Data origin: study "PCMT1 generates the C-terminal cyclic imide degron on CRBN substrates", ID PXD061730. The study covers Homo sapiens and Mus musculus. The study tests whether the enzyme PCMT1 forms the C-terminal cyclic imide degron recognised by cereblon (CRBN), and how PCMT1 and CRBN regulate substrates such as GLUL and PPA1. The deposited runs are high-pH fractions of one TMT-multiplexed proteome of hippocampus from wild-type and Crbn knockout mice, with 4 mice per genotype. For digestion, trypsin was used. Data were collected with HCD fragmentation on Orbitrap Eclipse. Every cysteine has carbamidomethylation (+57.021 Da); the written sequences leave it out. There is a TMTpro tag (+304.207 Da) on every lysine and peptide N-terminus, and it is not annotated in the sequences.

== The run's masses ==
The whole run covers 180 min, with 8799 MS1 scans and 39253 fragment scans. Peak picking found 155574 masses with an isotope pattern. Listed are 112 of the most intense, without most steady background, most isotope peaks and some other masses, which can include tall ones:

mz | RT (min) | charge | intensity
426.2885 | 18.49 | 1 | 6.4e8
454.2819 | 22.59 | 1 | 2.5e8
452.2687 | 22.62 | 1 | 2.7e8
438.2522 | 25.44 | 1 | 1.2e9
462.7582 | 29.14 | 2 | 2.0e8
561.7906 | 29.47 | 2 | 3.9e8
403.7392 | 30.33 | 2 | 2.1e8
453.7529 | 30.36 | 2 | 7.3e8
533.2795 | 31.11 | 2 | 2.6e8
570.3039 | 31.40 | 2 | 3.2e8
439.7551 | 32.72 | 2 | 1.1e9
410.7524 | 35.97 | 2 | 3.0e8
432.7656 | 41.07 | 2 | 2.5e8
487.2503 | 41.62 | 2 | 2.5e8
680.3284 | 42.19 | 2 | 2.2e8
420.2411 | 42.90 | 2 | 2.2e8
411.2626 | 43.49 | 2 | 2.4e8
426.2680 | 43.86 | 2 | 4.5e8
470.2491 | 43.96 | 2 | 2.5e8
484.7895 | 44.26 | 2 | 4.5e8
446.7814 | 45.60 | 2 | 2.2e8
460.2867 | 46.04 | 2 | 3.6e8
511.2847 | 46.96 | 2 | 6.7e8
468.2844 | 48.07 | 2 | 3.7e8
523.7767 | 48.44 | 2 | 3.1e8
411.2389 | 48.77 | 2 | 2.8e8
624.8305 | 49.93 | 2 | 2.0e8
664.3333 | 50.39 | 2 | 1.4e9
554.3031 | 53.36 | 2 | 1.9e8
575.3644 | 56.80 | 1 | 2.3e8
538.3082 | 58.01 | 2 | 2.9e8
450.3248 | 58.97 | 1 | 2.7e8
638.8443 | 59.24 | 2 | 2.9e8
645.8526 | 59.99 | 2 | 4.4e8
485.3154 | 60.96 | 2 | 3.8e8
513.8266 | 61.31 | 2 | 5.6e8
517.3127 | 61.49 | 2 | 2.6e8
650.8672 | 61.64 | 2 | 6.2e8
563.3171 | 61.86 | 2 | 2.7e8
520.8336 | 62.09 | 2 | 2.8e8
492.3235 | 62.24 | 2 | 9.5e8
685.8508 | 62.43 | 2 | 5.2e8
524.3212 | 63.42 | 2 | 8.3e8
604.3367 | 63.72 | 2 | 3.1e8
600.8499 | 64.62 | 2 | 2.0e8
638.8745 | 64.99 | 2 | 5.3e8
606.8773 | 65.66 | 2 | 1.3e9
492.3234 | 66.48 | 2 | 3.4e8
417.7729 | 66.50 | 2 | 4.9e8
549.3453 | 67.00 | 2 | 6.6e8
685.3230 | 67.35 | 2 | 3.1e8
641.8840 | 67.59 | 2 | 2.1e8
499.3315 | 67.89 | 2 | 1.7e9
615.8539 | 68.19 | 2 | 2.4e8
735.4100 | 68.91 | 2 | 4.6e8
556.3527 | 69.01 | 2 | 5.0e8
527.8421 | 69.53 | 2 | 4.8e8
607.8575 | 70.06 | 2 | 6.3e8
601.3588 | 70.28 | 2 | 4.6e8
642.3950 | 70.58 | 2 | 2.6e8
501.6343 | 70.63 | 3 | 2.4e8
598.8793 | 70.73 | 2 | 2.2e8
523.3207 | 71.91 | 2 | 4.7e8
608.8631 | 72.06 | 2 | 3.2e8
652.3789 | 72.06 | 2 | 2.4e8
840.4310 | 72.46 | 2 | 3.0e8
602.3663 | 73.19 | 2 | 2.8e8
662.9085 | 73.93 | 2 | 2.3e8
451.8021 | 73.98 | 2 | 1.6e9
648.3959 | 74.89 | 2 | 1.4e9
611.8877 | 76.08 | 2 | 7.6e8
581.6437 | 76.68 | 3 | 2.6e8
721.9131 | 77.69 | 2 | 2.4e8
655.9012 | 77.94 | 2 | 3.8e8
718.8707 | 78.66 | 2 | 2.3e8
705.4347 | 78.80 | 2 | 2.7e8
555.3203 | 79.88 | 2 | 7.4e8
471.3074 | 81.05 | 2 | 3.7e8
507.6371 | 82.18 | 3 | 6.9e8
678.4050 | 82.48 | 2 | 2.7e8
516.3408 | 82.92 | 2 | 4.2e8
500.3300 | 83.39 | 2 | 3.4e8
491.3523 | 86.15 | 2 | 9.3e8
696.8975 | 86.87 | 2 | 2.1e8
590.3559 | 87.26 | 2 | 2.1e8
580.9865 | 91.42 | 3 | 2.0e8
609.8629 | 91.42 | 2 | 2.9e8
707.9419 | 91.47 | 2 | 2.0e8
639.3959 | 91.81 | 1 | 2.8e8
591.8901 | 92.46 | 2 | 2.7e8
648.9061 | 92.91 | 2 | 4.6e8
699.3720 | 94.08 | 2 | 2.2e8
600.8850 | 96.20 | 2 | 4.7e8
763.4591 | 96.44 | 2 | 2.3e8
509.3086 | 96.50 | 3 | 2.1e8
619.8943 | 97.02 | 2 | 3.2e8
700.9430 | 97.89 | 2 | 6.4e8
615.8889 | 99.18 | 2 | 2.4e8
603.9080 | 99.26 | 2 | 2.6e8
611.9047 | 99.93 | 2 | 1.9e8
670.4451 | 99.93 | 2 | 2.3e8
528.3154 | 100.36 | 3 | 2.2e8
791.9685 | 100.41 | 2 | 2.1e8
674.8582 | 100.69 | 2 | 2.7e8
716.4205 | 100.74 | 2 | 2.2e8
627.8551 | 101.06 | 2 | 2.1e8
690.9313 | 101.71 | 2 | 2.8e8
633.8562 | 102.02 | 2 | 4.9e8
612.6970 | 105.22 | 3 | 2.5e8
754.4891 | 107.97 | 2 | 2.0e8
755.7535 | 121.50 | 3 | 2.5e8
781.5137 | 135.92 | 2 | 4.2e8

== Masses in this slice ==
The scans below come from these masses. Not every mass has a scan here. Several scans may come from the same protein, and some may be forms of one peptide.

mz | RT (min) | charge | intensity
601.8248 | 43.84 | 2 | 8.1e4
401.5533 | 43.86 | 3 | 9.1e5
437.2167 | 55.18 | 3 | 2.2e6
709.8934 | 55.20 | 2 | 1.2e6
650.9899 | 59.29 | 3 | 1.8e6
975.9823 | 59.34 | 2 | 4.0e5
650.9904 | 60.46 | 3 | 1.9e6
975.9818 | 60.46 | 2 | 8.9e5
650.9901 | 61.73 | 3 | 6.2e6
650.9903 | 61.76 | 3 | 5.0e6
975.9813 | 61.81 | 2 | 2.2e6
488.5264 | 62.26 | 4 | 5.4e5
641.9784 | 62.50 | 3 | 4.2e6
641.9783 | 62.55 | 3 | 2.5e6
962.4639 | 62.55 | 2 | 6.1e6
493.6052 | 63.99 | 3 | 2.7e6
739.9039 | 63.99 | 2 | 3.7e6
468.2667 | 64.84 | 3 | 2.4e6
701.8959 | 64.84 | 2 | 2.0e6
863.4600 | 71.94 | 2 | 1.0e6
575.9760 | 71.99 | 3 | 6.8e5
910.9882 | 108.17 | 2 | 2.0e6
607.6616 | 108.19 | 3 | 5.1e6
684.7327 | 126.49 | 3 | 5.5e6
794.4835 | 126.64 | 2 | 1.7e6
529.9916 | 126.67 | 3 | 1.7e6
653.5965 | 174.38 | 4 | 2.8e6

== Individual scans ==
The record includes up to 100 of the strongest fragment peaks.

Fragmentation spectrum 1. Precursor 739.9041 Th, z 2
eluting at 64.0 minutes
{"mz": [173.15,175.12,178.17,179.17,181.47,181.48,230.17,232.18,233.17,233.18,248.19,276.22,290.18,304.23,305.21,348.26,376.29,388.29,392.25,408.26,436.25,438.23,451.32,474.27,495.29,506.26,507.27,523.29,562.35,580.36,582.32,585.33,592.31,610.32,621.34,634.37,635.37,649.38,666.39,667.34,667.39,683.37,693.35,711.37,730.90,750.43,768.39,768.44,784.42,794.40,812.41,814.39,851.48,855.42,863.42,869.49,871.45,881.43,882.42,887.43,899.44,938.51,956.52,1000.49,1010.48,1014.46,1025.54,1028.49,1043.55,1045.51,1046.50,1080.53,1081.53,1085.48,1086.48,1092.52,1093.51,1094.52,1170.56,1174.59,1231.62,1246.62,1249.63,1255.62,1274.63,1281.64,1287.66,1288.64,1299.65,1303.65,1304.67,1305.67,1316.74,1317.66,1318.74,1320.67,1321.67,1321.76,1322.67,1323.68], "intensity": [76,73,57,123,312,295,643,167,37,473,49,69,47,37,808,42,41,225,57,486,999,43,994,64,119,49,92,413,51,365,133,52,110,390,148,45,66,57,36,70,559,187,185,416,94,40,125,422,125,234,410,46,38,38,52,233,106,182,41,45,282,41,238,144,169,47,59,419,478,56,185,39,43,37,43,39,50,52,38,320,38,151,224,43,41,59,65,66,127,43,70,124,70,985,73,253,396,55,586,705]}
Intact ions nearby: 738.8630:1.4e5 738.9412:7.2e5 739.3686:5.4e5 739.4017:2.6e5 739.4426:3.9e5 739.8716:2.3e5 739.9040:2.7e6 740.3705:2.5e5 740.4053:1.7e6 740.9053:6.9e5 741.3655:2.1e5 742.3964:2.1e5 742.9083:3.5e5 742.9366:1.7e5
Peak annotations:
436.25  b1
451.32  y1
305.21  whole tag
667.39  y3
408.26  a1
1043.55  y7
768.44  y4
1028.49  b7
711.37  b4
523.29  b2
812.41  b5
610.32  b3
580.36  y2
899.44  b6
956.52  y6
794.40  b5-18
869.49  y5
683.37  a4
693.35  b4-18
881.43  b6-18
1010.48  b7-18
1000.49  a7
582.32  a3
784.42  a5
495.29  a2
592.31  b3-18
871.45  a6
730.90  p-18^2
1025.54  y7-18
649.38  y3-18
562.35  y2-18
938.51  y6-18
750.43  y4-18
851.48  y5-18
Putative peptide: MSSTTSEK, 99%
From: G protein-activated inward rectifier potassium channel 1 (Kcnj3, P63250)

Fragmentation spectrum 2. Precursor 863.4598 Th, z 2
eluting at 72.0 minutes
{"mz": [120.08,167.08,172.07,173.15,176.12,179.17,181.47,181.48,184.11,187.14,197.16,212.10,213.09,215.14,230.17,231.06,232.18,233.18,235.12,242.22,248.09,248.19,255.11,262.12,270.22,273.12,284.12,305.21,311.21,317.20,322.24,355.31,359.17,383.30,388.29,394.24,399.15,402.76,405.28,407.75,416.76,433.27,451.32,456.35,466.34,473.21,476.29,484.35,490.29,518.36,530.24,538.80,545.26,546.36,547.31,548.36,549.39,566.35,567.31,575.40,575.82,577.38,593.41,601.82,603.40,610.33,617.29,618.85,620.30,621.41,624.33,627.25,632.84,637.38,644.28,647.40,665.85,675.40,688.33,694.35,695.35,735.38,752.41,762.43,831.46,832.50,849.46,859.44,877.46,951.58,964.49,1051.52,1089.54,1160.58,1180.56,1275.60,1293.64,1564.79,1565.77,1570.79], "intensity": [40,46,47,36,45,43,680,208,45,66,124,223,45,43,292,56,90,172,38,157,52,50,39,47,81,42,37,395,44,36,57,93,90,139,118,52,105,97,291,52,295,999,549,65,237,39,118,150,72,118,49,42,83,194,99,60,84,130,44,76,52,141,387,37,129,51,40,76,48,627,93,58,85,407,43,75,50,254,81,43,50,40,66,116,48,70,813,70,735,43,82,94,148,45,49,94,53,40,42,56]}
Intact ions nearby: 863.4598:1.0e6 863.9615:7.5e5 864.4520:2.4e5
Peak annotations:
433.27  b1
849.46  y5
877.46  b5
451.32  y1
637.38  y3
305.21  whole tag
405.28  a1
675.40  b3
546.36  b2
1089.54  b7
566.35  y2
518.36  a2
762.43  b4
399.15  internal DPDA
1051.52  y7
1275.60  b9
964.49  y6
647.40  a3
859.44  b5-18
752.41  y4
1293.64  y9
1180.56  y8
831.46  y5-18
213.09  internal DP
1160.58  b8
735.38  y4-17
284.12  internal PDA
Putative peptide: QIESDPDADK, 99%
From: EH domain-binding protein 1 (Ehbp1, Q69ZW3)

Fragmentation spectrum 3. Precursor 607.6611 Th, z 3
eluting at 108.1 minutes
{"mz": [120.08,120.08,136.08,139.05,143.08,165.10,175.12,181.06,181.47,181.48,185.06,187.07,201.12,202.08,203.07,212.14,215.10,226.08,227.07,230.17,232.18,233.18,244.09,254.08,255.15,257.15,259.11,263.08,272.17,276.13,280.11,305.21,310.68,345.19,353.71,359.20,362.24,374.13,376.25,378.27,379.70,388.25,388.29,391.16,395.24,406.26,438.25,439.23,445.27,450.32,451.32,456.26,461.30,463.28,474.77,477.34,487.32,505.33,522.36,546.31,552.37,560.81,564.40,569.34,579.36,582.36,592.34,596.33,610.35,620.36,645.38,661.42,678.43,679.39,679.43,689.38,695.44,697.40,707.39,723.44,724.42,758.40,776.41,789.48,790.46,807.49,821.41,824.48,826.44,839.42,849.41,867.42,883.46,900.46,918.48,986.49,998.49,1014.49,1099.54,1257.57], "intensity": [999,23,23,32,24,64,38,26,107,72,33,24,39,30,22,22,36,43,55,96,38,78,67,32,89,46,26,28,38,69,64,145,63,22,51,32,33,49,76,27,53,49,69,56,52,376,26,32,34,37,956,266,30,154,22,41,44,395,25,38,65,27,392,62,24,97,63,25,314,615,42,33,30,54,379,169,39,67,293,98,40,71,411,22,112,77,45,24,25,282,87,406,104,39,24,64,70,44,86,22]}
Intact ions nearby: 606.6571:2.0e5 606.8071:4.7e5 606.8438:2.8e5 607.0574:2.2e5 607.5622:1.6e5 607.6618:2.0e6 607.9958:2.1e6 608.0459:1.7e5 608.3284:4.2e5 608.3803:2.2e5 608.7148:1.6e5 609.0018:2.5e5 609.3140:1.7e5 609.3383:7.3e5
Peak annotations:
120.08  F immonium
451.32  y1
620.36  b3
867.42  b5
505.33  b2
564.40  y2
679.43  y3
406.26  b1
707.39  b4
839.42  a5
689.38  b4-18
305.21  whole tag
790.46  y4-17
849.41  b5-18
807.49  y4
276.13  internal FQ
244.09  internal QD
986.49  a6
391.16  internal FQD
679.39  a4
395.24  y4-18^2
487.32  b2-18
1014.49  b6
477.34  a2
215.10  internal VD
661.42  y3-18
185.06  internal DS-18
378.27  a1
203.07  internal DS
789.48  y4-18
1257.57  b8
Putative peptide: TVDSCFQDLK, 99%
From: Leucine zipper transcription factor-like protein 1 (Lztfl1, Q9JHQ5)

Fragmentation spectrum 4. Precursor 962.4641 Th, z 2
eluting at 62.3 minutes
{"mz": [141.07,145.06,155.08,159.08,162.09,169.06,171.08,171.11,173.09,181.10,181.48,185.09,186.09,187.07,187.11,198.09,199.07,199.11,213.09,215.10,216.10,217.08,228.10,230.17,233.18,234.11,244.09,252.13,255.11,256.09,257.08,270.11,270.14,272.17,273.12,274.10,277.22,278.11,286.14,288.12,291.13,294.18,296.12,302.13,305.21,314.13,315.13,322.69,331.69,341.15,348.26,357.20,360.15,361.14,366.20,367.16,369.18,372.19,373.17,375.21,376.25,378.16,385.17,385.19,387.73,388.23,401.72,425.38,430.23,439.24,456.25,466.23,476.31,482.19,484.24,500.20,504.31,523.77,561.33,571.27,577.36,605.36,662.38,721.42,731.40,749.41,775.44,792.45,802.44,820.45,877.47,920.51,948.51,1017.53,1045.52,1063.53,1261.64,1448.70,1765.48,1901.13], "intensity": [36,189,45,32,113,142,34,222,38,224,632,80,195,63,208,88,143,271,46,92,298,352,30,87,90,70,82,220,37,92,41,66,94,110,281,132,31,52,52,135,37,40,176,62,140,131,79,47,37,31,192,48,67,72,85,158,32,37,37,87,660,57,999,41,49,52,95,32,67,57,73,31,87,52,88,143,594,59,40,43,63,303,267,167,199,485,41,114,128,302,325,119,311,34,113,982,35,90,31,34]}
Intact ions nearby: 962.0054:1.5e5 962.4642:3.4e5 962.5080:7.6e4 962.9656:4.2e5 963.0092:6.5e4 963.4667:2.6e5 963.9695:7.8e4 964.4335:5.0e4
Peak annotations:
385.17  internal ADPT
1063.53  b9
376.25  b1
504.31  b2
749.41  b5
217.08  y2-17
877.47  b7
948.51  b8
605.36  b3
820.45  b6
216.10  y2-18
273.12  y3-18
199.11  internal PT
662.38  b4
181.10  internal PT-18
171.11  internal PT-28
252.13  internal PTA-18
187.11  internal VS
731.40  b5-18
186.09  internal GQ
348.26  a1
145.06  internal GS
296.12  internal DPT-18
721.42  a5
305.21  whole tag
288.12  internal TAD
274.10  y3-17
314.13  internal DPT
802.44  b6-18
920.51  a8
792.45  a6
1045.52  b9-18
270.14  internal PTA
215.10  internal DV
484.24  internal PTADV
476.31  a2
244.09  internal GAD
185.09  internal DP-28
315.13  internal AGAD
361.14  y4-17
234.11  y2
360.15  y4-18
270.11  internal TAD-18
187.07  internal AD
577.36  a3
302.13  internal DVS
378.16  y4
286.14  internal ADV
213.09  internal DP
155.08  internal TA-18
571.27  internal PTADVS
173.09  internal TA
373.17  internal ADVS
291.13  y3
372.19  internal VSGQ
141.07  internal TG-18
1261.64  b11
159.08  internal TG
341.15  internal GADP
Putative peptide: AQTGSAGADPTADVSGQS, 99%
From: CLIP-associating protein 2 (Clasp2, Q8BRT1)

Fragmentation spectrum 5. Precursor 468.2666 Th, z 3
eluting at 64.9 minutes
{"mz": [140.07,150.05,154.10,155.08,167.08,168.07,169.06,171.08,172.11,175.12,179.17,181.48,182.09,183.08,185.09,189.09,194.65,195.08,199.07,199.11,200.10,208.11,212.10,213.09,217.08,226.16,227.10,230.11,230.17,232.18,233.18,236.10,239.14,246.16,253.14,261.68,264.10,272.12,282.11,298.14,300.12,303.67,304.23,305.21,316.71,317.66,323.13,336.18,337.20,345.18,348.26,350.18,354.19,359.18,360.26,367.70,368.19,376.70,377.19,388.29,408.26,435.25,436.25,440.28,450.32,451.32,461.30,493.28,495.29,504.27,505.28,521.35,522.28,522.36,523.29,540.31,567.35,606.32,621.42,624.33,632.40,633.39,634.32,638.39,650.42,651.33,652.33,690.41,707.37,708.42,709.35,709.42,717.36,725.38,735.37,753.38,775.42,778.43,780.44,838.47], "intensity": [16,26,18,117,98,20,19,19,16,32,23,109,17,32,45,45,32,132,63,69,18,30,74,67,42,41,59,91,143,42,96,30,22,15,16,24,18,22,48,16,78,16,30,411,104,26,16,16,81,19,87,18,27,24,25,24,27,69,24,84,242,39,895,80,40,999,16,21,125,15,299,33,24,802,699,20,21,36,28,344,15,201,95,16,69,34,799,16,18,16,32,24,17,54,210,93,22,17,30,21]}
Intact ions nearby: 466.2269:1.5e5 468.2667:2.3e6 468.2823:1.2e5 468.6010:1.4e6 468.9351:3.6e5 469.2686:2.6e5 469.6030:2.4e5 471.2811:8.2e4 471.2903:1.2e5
Peak annotations:
451.32  y1
436.25  b1
522.36  y2
652.33  b3
523.29  b2
305.21  whole tag
624.33  a3
505.28  b2-18
408.26  a1
735.37  b4-18
633.39  y3-17
495.29  a2
634.32  b3-18
753.38  b4
230.11  internal TQ
212.10  internal TQ-18
650.42  y3
199.07  internal SE-18
725.38  a4
189.09  internal SE-28
217.08  internal SE
226.16  y1^2
261.68  y2^2
200.10  internal QA
172.11  internal QA-28
632.40  y3-18
Putative peptide: MSETQAK, 95%
From: Breast carcinoma-amplified sequence 1 homolog (Bcas1, Q80YN3)

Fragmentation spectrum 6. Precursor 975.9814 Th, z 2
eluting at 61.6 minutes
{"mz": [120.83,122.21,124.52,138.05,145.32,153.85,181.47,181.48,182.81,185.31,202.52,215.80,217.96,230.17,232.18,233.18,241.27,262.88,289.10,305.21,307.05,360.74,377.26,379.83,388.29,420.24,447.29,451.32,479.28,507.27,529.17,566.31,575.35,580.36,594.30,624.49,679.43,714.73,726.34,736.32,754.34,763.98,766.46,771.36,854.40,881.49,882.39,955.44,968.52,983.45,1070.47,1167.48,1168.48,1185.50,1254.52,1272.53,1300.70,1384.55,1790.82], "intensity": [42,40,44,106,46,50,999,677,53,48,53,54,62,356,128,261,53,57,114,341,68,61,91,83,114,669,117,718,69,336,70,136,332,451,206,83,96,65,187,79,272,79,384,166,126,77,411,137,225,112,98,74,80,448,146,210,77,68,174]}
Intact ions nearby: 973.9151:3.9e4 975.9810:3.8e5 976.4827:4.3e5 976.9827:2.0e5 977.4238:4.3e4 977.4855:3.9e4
Peak annotations:
451.32  y1
420.24  b1
580.36  y2
1185.50  b8
882.39  b5
766.46  y4
305.21  whole tag
507.27  b2
754.34  b4
968.52  y6
1272.53  b9
594.30  b3
726.34  a4
1254.52  b9-18
955.44  a6
566.31  a3
854.40  a5
289.10  internal CQ
983.45  b6
1070.47  b7
679.43  y3
1168.48  b8-17
736.32  b4-18
881.49  y5
1167.48  b8-18
479.28  a2
Putative peptide: DSSCQTSN[+0.9840]SVEK, 99%
From: Breast carcinoma-amplified sequence 1 homolog (Bcas1, Q80YN3)

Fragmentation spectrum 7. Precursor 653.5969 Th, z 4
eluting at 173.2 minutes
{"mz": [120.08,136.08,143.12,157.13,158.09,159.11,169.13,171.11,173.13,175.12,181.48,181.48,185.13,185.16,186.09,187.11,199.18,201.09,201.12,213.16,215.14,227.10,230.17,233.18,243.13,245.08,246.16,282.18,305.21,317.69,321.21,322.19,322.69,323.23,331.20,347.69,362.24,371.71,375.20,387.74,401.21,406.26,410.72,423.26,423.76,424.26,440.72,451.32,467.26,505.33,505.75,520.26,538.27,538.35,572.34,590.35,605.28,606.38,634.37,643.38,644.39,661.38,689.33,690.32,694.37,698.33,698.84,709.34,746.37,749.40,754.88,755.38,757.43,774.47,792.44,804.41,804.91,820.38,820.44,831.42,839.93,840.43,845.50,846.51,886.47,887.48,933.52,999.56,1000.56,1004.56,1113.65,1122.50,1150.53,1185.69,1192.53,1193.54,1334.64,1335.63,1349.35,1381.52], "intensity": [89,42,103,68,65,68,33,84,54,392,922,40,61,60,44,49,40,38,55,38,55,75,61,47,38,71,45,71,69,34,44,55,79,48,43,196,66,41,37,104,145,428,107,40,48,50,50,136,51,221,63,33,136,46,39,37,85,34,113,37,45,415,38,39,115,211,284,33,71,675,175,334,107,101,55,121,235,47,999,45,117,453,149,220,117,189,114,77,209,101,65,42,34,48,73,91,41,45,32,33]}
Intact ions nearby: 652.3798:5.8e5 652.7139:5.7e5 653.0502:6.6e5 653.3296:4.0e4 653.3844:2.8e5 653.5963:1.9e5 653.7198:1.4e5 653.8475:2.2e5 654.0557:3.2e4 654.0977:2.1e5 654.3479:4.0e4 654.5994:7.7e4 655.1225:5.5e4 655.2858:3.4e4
Peak annotations:
820.44  b5
749.40  b4
406.26  b1
175.12  y1
698.84  y12^2 13C
505.33  b2
698.33  y12^2
347.69  y5^2
754.88  y13^2
401.21  y3
538.27  y4
804.41  y14^2
839.93  y15^2
694.37  y5
933.52  b6
634.37  b3
143.12  internal AV-28
1004.56  b7
1193.54  y10-17 13C
605.28  y10^2
171.11  internal AV
227.10  internal PE
1192.53  y10-17
245.08  internal ED
746.37  y13-17^2
305.21  whole tag
159.11  internal SV-28
157.13  internal AI-28
158.09  y1-17
185.13  internal AI
185.16  internal VL-28
201.12  internal LS
792.44  a5
173.13  internal LS-28
440.72  y7^2
187.11  internal SV
831.42  y15-17^2
213.16  internal VL
689.33  y12-18^2
201.09  internal AE
606.38  a3
520.26  y4-18
Putative peptide: TVEDAIAVLSVAEEADRHPER, 99%
From: Coiled-coil domain-containing protein 124 (Ccdc124, Q9D8X2)

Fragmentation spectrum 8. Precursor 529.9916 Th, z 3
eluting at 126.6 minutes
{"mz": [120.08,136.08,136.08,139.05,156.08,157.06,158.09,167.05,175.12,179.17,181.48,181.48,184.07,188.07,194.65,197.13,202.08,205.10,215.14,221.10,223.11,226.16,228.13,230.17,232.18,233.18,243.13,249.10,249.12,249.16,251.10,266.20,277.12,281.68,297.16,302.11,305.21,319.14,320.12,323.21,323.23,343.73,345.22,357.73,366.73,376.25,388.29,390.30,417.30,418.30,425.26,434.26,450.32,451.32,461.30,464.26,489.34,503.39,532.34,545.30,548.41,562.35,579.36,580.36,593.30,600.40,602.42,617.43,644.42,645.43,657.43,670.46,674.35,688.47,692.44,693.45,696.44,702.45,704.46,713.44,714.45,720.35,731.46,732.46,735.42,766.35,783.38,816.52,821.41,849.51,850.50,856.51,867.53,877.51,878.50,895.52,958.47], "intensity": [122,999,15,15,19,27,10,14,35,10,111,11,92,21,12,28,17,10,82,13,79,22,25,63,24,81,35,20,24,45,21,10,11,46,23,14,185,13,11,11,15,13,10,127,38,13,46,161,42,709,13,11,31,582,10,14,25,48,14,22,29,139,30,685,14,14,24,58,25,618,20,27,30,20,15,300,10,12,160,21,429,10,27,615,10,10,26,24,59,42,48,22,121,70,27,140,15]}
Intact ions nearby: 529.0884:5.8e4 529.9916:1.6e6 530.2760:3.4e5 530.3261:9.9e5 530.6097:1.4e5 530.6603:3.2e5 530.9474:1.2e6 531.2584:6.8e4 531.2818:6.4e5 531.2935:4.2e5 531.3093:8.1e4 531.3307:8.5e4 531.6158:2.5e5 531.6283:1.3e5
Peak annotations:
136.08  Y immonium
418.30  b1
580.36  y2
645.43  b3
732.46  b4
451.32  y1
714.45  b4-18
693.45  y3
305.21  whole tag
390.30  a1
704.46  a4
895.52  b5
562.35  y2-18
867.53  a5
184.07  internal NS-18
215.14  internal LE-28
223.11  internal SY-28
877.51  b5-18
617.43  a3
503.39  a2
281.68  y2-18^2
243.13  internal LE
878.50  b5-17
228.13  internal LN
856.51  y4
226.16  y1^2
251.10  internal SY
202.08  internal NS
Putative peptide: LLNSYLEK, 99%
From: Thymidylate kinase (Dtymk, P97930)

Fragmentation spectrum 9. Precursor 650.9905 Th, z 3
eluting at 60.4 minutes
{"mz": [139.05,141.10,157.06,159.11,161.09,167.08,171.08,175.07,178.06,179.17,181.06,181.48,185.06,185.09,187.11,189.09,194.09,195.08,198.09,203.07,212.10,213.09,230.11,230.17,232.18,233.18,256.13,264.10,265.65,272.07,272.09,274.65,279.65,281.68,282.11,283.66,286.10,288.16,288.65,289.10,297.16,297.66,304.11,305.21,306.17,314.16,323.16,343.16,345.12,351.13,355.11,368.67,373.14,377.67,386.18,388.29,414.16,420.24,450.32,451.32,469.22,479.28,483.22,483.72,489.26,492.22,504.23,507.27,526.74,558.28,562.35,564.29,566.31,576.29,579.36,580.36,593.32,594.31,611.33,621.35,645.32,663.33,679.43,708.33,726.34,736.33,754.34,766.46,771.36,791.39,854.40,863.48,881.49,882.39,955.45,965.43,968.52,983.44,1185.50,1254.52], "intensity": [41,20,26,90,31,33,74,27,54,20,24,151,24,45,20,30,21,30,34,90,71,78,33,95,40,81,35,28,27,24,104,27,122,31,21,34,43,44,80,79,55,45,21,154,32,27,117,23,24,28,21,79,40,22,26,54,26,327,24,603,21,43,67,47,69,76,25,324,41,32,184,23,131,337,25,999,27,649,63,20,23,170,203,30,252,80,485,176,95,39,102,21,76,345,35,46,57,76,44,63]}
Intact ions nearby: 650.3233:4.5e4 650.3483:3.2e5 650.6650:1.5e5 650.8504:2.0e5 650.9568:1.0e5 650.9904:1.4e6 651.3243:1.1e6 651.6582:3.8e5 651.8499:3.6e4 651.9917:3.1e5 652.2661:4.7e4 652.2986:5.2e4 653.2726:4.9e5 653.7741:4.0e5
Same neutral mass as scan 6, at another charge. Recurring here: that scan's b6, b8, y1, y2, y3, y4, y5 and y6.
Peak annotations:
580.36  y2
594.31  b3
451.32  y1
754.34  b4
882.39  b5
576.29  b3-18
420.24  b1
507.27  b2
726.34  a4
679.43  y3
562.35  y2-18
766.46  y4
305.21  whole tag
566.31  a3
854.40  a5
203.07  internal SN[+0.9840]
159.11  internal SV-28
736.33  b4-18
289.10  internal CQ
983.44  b6
881.49  y5
171.08  internal TS-18
212.10  internal QT-18
489.26  b2-18
1254.52  b9-18
968.52  y6
965.43  b6-18
1185.50  b8
479.28  a2
286.10  internal TSN[+0.9840]-18
955.45  a6
230.11  internal QT
161.09  internal TS-28
281.68  y2-18^2
189.09  internal TS
175.07  internal SS
157.06  internal SS-18
185.06  internal SN[+0.9840]-18
645.32  p-17^3
863.48  y5-18
304.11  internal TSN[+0.9840]
187.11  internal SV
Putative peptide: DSSCQTSN[+0.9840]SVEK, 99%
From: Breast carcinoma-amplified sequence 1 homolog (Bcas1, Q80YN3)

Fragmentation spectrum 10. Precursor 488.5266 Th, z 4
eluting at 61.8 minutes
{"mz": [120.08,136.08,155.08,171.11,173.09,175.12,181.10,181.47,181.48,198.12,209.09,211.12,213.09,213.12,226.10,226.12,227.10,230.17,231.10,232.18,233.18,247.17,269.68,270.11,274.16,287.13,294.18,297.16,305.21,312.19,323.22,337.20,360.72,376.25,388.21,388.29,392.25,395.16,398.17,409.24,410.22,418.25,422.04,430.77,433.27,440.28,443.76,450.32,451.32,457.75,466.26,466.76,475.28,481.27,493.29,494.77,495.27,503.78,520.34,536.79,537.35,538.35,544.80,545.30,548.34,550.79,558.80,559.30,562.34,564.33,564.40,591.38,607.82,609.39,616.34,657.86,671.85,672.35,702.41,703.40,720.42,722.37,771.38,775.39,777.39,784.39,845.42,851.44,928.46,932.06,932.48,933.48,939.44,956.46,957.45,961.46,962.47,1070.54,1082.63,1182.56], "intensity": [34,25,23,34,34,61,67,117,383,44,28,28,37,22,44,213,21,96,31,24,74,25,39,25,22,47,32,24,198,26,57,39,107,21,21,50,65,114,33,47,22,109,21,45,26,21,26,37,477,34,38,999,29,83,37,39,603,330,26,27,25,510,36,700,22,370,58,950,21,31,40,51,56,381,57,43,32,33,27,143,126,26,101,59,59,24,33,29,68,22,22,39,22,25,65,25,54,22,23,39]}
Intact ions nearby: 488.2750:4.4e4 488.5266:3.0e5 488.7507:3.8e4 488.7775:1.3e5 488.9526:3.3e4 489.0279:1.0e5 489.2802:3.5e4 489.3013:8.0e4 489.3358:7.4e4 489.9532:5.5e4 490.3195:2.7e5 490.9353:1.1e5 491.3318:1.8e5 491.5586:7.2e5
Peak annotations:
466.76  b6^2
559.30  b8^2
495.27  b7^2
538.35  y2
451.32  y1
609.39  y3
550.79  b8-17^2
226.12  internal QP
305.21  whole tag
703.40  b4-17
360.72  b4^2
392.25  b1
558.80  y8-18^2
616.34  y9^2
607.82  b9^2
591.38  y3-18
409.24  b5^2
287.13  internal QAS
198.12  internal QP-28
269.68  y2^2
213.09  internal PN[+0.9840]
493.29  b2
173.09  internal TA
457.75  b6-18^2
398.17  internal PN[+0.9840]GQ
672.35  b10^2 13C
671.85  b10^2
564.33  b3
475.28  b2-18
520.34  y2-18
270.11  internal PN[+0.9840]G
297.16  internal PQA
155.08  internal TA-18
Putative peptide: STARPN[+0.9840]GQPQASK, 98%
From: Ras-related protein Rab-5B (Rab5b, P61021)

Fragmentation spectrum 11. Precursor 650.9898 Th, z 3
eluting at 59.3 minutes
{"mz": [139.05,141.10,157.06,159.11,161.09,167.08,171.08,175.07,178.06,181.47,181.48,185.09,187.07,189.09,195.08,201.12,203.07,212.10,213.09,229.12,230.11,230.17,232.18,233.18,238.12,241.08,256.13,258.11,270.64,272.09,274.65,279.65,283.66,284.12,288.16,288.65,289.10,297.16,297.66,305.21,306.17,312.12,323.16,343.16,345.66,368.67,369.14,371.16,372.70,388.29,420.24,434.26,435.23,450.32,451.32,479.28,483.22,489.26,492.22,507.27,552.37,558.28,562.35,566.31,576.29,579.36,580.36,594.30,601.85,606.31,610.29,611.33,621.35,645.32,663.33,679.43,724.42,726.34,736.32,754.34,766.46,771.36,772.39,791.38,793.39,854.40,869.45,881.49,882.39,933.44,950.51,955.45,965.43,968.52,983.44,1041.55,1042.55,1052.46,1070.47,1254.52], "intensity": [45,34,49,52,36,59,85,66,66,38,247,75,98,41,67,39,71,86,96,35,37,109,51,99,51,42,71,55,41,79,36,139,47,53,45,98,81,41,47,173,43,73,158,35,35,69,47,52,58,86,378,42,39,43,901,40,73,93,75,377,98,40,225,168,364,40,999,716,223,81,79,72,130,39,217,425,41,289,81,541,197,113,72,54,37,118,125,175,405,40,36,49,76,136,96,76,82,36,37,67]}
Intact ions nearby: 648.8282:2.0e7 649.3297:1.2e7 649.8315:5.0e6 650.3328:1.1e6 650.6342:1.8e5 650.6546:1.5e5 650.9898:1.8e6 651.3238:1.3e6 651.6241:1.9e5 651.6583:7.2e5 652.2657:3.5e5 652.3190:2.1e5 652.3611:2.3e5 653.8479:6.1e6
Same neutral mass as scan 6, in a different charge state, but 2 min earlier. Shared peaks include that scan's b6, b7, y1, y2, y3, y4, y5 and y6.
Peak annotations:
580.36  y2
451.32  y1
594.30  b3
754.34  b4
679.43  y3
882.39  b5
420.24  b1
507.27  b2
576.29  b3-18
726.34  a4
562.35  y2-18
766.46  y4
881.49  y5
305.21  whole tag
566.31  a3
968.52  y6
854.40  a5
983.44  b6
489.26  b2-18
212.10  internal QT-18
171.08  internal TS-18
736.32  b4-18
289.10  internal CQ
965.43  b6-18
203.07  internal SN[+0.9840]
1254.52  b9-18
175.07  internal SS
157.06  internal SS-18
955.45  a6
189.09  internal TS
479.28  a2
645.32  p-17^3
201.12  internal VE-28
1070.47  b7
230.11  internal QT
161.09  internal TS-28
950.51  y6-18
1052.46  b7-18
229.12  internal VE
Putative peptide: DSSCQTSN[+0.9840]SVEK, 99%
From: Breast carcinoma-amplified sequence 1 homolog (Bcas1, Q80YN3)

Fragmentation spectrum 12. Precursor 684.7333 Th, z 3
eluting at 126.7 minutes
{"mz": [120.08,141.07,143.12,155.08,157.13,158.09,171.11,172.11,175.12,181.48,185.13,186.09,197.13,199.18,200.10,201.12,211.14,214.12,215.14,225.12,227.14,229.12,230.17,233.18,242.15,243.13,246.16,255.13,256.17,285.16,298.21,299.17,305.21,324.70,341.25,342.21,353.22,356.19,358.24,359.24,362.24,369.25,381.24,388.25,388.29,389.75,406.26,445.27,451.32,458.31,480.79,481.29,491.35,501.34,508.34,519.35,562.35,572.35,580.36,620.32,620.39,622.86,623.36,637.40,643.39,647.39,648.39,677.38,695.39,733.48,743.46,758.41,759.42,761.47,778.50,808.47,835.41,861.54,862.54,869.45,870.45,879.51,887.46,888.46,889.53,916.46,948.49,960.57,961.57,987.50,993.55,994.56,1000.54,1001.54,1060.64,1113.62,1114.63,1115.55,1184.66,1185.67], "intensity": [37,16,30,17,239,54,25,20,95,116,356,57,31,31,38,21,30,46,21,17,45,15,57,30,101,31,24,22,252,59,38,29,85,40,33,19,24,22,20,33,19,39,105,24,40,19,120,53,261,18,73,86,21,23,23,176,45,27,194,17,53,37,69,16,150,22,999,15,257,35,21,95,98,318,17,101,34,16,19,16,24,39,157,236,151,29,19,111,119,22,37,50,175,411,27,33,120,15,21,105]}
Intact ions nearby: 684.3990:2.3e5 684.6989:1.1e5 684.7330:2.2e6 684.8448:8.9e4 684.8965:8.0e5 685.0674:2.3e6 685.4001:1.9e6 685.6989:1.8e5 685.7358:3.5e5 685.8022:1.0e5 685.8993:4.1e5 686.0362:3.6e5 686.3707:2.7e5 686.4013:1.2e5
Peak annotations:
648.39  b3
761.47  b4
451.32  y1
695.39  y3
580.36  y2
519.35  b2
889.53  b5
406.26  b1
961.57  b6 13C
960.57  b6
808.47  y4
758.41  y11-18^2
305.21  whole tag
285.16  internal AVN
620.39  a3
562.35  y2-18
879.51  y5
993.55  y6
733.48  a4
299.17  internal QAV
501.34  b2-18
356.19  internal AVNA
491.35  a2
743.46  b4-18
861.54  a5
677.38  y3-18
Putative peptide: TIEIQAVNALDEK, 99%
From: Leucine zipper transcription factor-like protein 1 (Lztfl1, Q9JHQ5)

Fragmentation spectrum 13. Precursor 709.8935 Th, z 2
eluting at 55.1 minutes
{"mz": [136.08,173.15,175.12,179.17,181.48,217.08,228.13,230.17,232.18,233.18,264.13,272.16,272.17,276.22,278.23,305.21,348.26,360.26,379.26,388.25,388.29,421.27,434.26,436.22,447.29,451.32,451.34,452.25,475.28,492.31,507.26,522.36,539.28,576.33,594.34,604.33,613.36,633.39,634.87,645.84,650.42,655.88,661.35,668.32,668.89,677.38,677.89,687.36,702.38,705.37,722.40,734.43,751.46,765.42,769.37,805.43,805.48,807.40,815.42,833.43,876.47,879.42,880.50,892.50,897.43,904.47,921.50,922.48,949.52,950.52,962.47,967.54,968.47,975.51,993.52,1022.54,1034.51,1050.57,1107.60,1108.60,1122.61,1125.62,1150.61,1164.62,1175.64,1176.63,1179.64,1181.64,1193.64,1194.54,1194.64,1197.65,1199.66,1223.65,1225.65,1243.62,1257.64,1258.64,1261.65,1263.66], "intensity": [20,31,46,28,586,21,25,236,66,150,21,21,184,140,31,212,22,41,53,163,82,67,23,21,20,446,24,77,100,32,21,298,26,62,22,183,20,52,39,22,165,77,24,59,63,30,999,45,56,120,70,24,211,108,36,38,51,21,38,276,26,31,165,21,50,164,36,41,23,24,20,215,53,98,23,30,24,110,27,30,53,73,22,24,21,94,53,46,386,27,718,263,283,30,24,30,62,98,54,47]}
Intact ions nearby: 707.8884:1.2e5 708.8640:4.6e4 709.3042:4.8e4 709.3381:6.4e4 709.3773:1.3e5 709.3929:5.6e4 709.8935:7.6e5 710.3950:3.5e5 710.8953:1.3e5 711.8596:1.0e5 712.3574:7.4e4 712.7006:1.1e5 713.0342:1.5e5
Relative to scan 5, this peptide measures about 15.99 Da heavier. Shared peaks include that scan's y1, y2 and y3. Moved by the same mass: scan 5's b1 to 452.25, b2 to 539.28, b3 to 668.32, b4 to 769.37.
Peak annotations:
677.89  p-64^2
451.32  y1
522.36  y2
833.43  b5-64
967.54  y6
305.21  whole tag
751.46  y4
604.33  b3-64
650.42  y3
880.50  y5
904.47  b6-64
705.37  b4-64
475.28  b2-64
452.25  b1
668.32  b3
968.47  b6
633.39  y3-17
897.43  b5
769.37  b4
879.42  b5-18
539.28  b2
950.52  y6-17
734.43  y4-17
949.52  y6-18
Putative peptide: M[+15.9949]SETQAK, 99%
From: Breast carcinoma-amplified sequence 1 homolog (Bcas1, Q80YN3)

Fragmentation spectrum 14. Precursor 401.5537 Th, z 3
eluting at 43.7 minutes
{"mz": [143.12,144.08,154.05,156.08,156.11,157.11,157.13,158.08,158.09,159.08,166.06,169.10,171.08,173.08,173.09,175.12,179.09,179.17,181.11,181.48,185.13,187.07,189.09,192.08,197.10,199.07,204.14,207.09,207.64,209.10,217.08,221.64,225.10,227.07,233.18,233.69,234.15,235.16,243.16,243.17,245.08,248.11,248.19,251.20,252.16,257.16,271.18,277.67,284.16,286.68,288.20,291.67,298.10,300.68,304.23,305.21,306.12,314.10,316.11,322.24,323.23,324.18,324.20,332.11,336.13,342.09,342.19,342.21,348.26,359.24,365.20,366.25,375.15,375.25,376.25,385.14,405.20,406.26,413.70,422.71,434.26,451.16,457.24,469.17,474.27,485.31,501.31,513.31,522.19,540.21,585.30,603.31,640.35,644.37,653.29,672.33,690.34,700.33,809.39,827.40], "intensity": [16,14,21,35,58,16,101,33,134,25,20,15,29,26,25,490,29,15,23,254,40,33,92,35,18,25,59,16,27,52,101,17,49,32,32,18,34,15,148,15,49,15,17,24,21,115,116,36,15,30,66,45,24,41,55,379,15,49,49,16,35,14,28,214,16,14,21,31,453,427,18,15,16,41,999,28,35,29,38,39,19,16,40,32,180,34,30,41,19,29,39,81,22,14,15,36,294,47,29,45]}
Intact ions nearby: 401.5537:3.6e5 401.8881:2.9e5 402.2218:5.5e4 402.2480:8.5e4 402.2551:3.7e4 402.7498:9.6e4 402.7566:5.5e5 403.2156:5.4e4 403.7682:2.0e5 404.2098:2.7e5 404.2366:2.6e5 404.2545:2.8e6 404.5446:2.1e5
Peak annotations:
376.25  b1
175.12  y1
348.26  a1
359.24  y3
305.21  whole tag
690.34  y6
332.11  internal SED
474.27  y4
158.09  y1-17
271.18  y2-17
257.16  b2^2
217.08  internal SE
157.13  internal AI-28
189.09  internal SE-28
603.31  y5
288.20  y2
245.08  internal ED
314.10  internal SED-18
316.11  internal EDA
225.10  internal HS
291.67  b3-18^2
827.40  y7
513.31  b2
300.68  b3^2
185.13  internal AI
457.24  y4-17
585.30  y5-18
422.71  b5^2
413.70  b5-18^2
672.33  y6-18
405.20  y7-18^2
485.31  a2
187.07  internal DA
469.17  internal HSED
227.07  internal ED-18
342.21  y3-17
809.39  y7-18
159.08  internal DA-28
199.07  internal SE-18
298.10  internal EDA-18
365.20  b4^2
197.10  internal HS-28
207.09  internal HS-18
157.11  y1-18
Putative peptide: AHSEDAIR, 99%
From: Thymidylate kinase (Dtymk, P97930)

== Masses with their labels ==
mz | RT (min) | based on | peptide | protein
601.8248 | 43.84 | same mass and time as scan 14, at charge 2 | AHSEDAIR | Dtymk
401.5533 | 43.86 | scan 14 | AHSEDAIR | Dtymk
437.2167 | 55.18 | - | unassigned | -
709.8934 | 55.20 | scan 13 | M[+15.9949]SETQAK | Bcas1
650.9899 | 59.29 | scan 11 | DSSCQTSN[+0.9840]SVEK | Bcas1
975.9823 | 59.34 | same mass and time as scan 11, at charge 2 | DSSCQTSN[+0.9840]SVEK | Bcas1
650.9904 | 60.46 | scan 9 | DSSCQTSN[+0.9840]SVEK | Bcas1
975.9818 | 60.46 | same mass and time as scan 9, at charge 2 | DSSCQTSN[+0.9840]SVEK | Bcas1
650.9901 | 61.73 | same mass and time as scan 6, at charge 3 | DSSCQTSN[+0.9840]SVEK | Bcas1
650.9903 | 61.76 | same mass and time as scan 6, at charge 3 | DSSCQTSN[+0.9840]SVEK | Bcas1
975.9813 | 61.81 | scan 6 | DSSCQTSN[+0.9840]SVEK | Bcas1
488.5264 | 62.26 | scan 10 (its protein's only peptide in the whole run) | STARPN[+0.9840]GQPQASK | Rab5b (rests on one peptide)
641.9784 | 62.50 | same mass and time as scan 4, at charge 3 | AQTGSAGADPTADVSGQS | Clasp2
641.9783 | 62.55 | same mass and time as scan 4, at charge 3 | AQTGSAGADPTADVSGQS | Clasp2
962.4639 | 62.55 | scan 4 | AQTGSAGADPTADVSGQS | Clasp2
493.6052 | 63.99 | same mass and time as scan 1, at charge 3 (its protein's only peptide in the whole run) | MSSTTSEK | Kcnj3 (rests on one peptide)
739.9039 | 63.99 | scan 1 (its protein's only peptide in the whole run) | MSSTTSEK | Kcnj3 (rests on one peptide)
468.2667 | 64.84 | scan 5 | MSETQAK | Bcas1
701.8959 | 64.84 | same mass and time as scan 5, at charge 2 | MSETQAK | Bcas1
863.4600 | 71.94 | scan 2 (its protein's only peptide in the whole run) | QIESDPDADK | Ehbp1 (rests on one peptide)
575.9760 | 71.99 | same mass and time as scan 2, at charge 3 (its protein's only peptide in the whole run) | QIESDPDADK | Ehbp1 (rests on one peptide)
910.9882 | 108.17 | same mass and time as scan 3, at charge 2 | TVDSCFQDLK | Lztfl1
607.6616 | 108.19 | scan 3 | TVDSCFQDLK | Lztfl1
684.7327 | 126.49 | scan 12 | TIEIQAVNALDEK | Lztfl1
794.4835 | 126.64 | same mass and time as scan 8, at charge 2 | LLNSYLEK | Dtymk
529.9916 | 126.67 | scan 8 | LLNSYLEK | Dtymk
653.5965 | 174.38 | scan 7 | TVEDAIAVLSVAEEADRHPER | Ccdc124

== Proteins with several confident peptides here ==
- Scans 3 and 12: 2 peptides of Leucine zipper transcription factor-like protein 1 (Lztfl1, Q9JHQ5). These scans cover residues 31-40 and 170-182 of its 299 residues.
- Scans 5, 6, 9, 11 and 13: 2 peptides of Breast carcinoma-amplified sequence 1 homolog (Bcas1, Q80YN3). These scans cover residues 327-333 and 511-522 of its 633 residues.
- Scans 8 and 14: 2 peptides of Thymidylate kinase (Dtymk, P97930). These scans cover residues 52-59 and 193-200 of its 212 residues.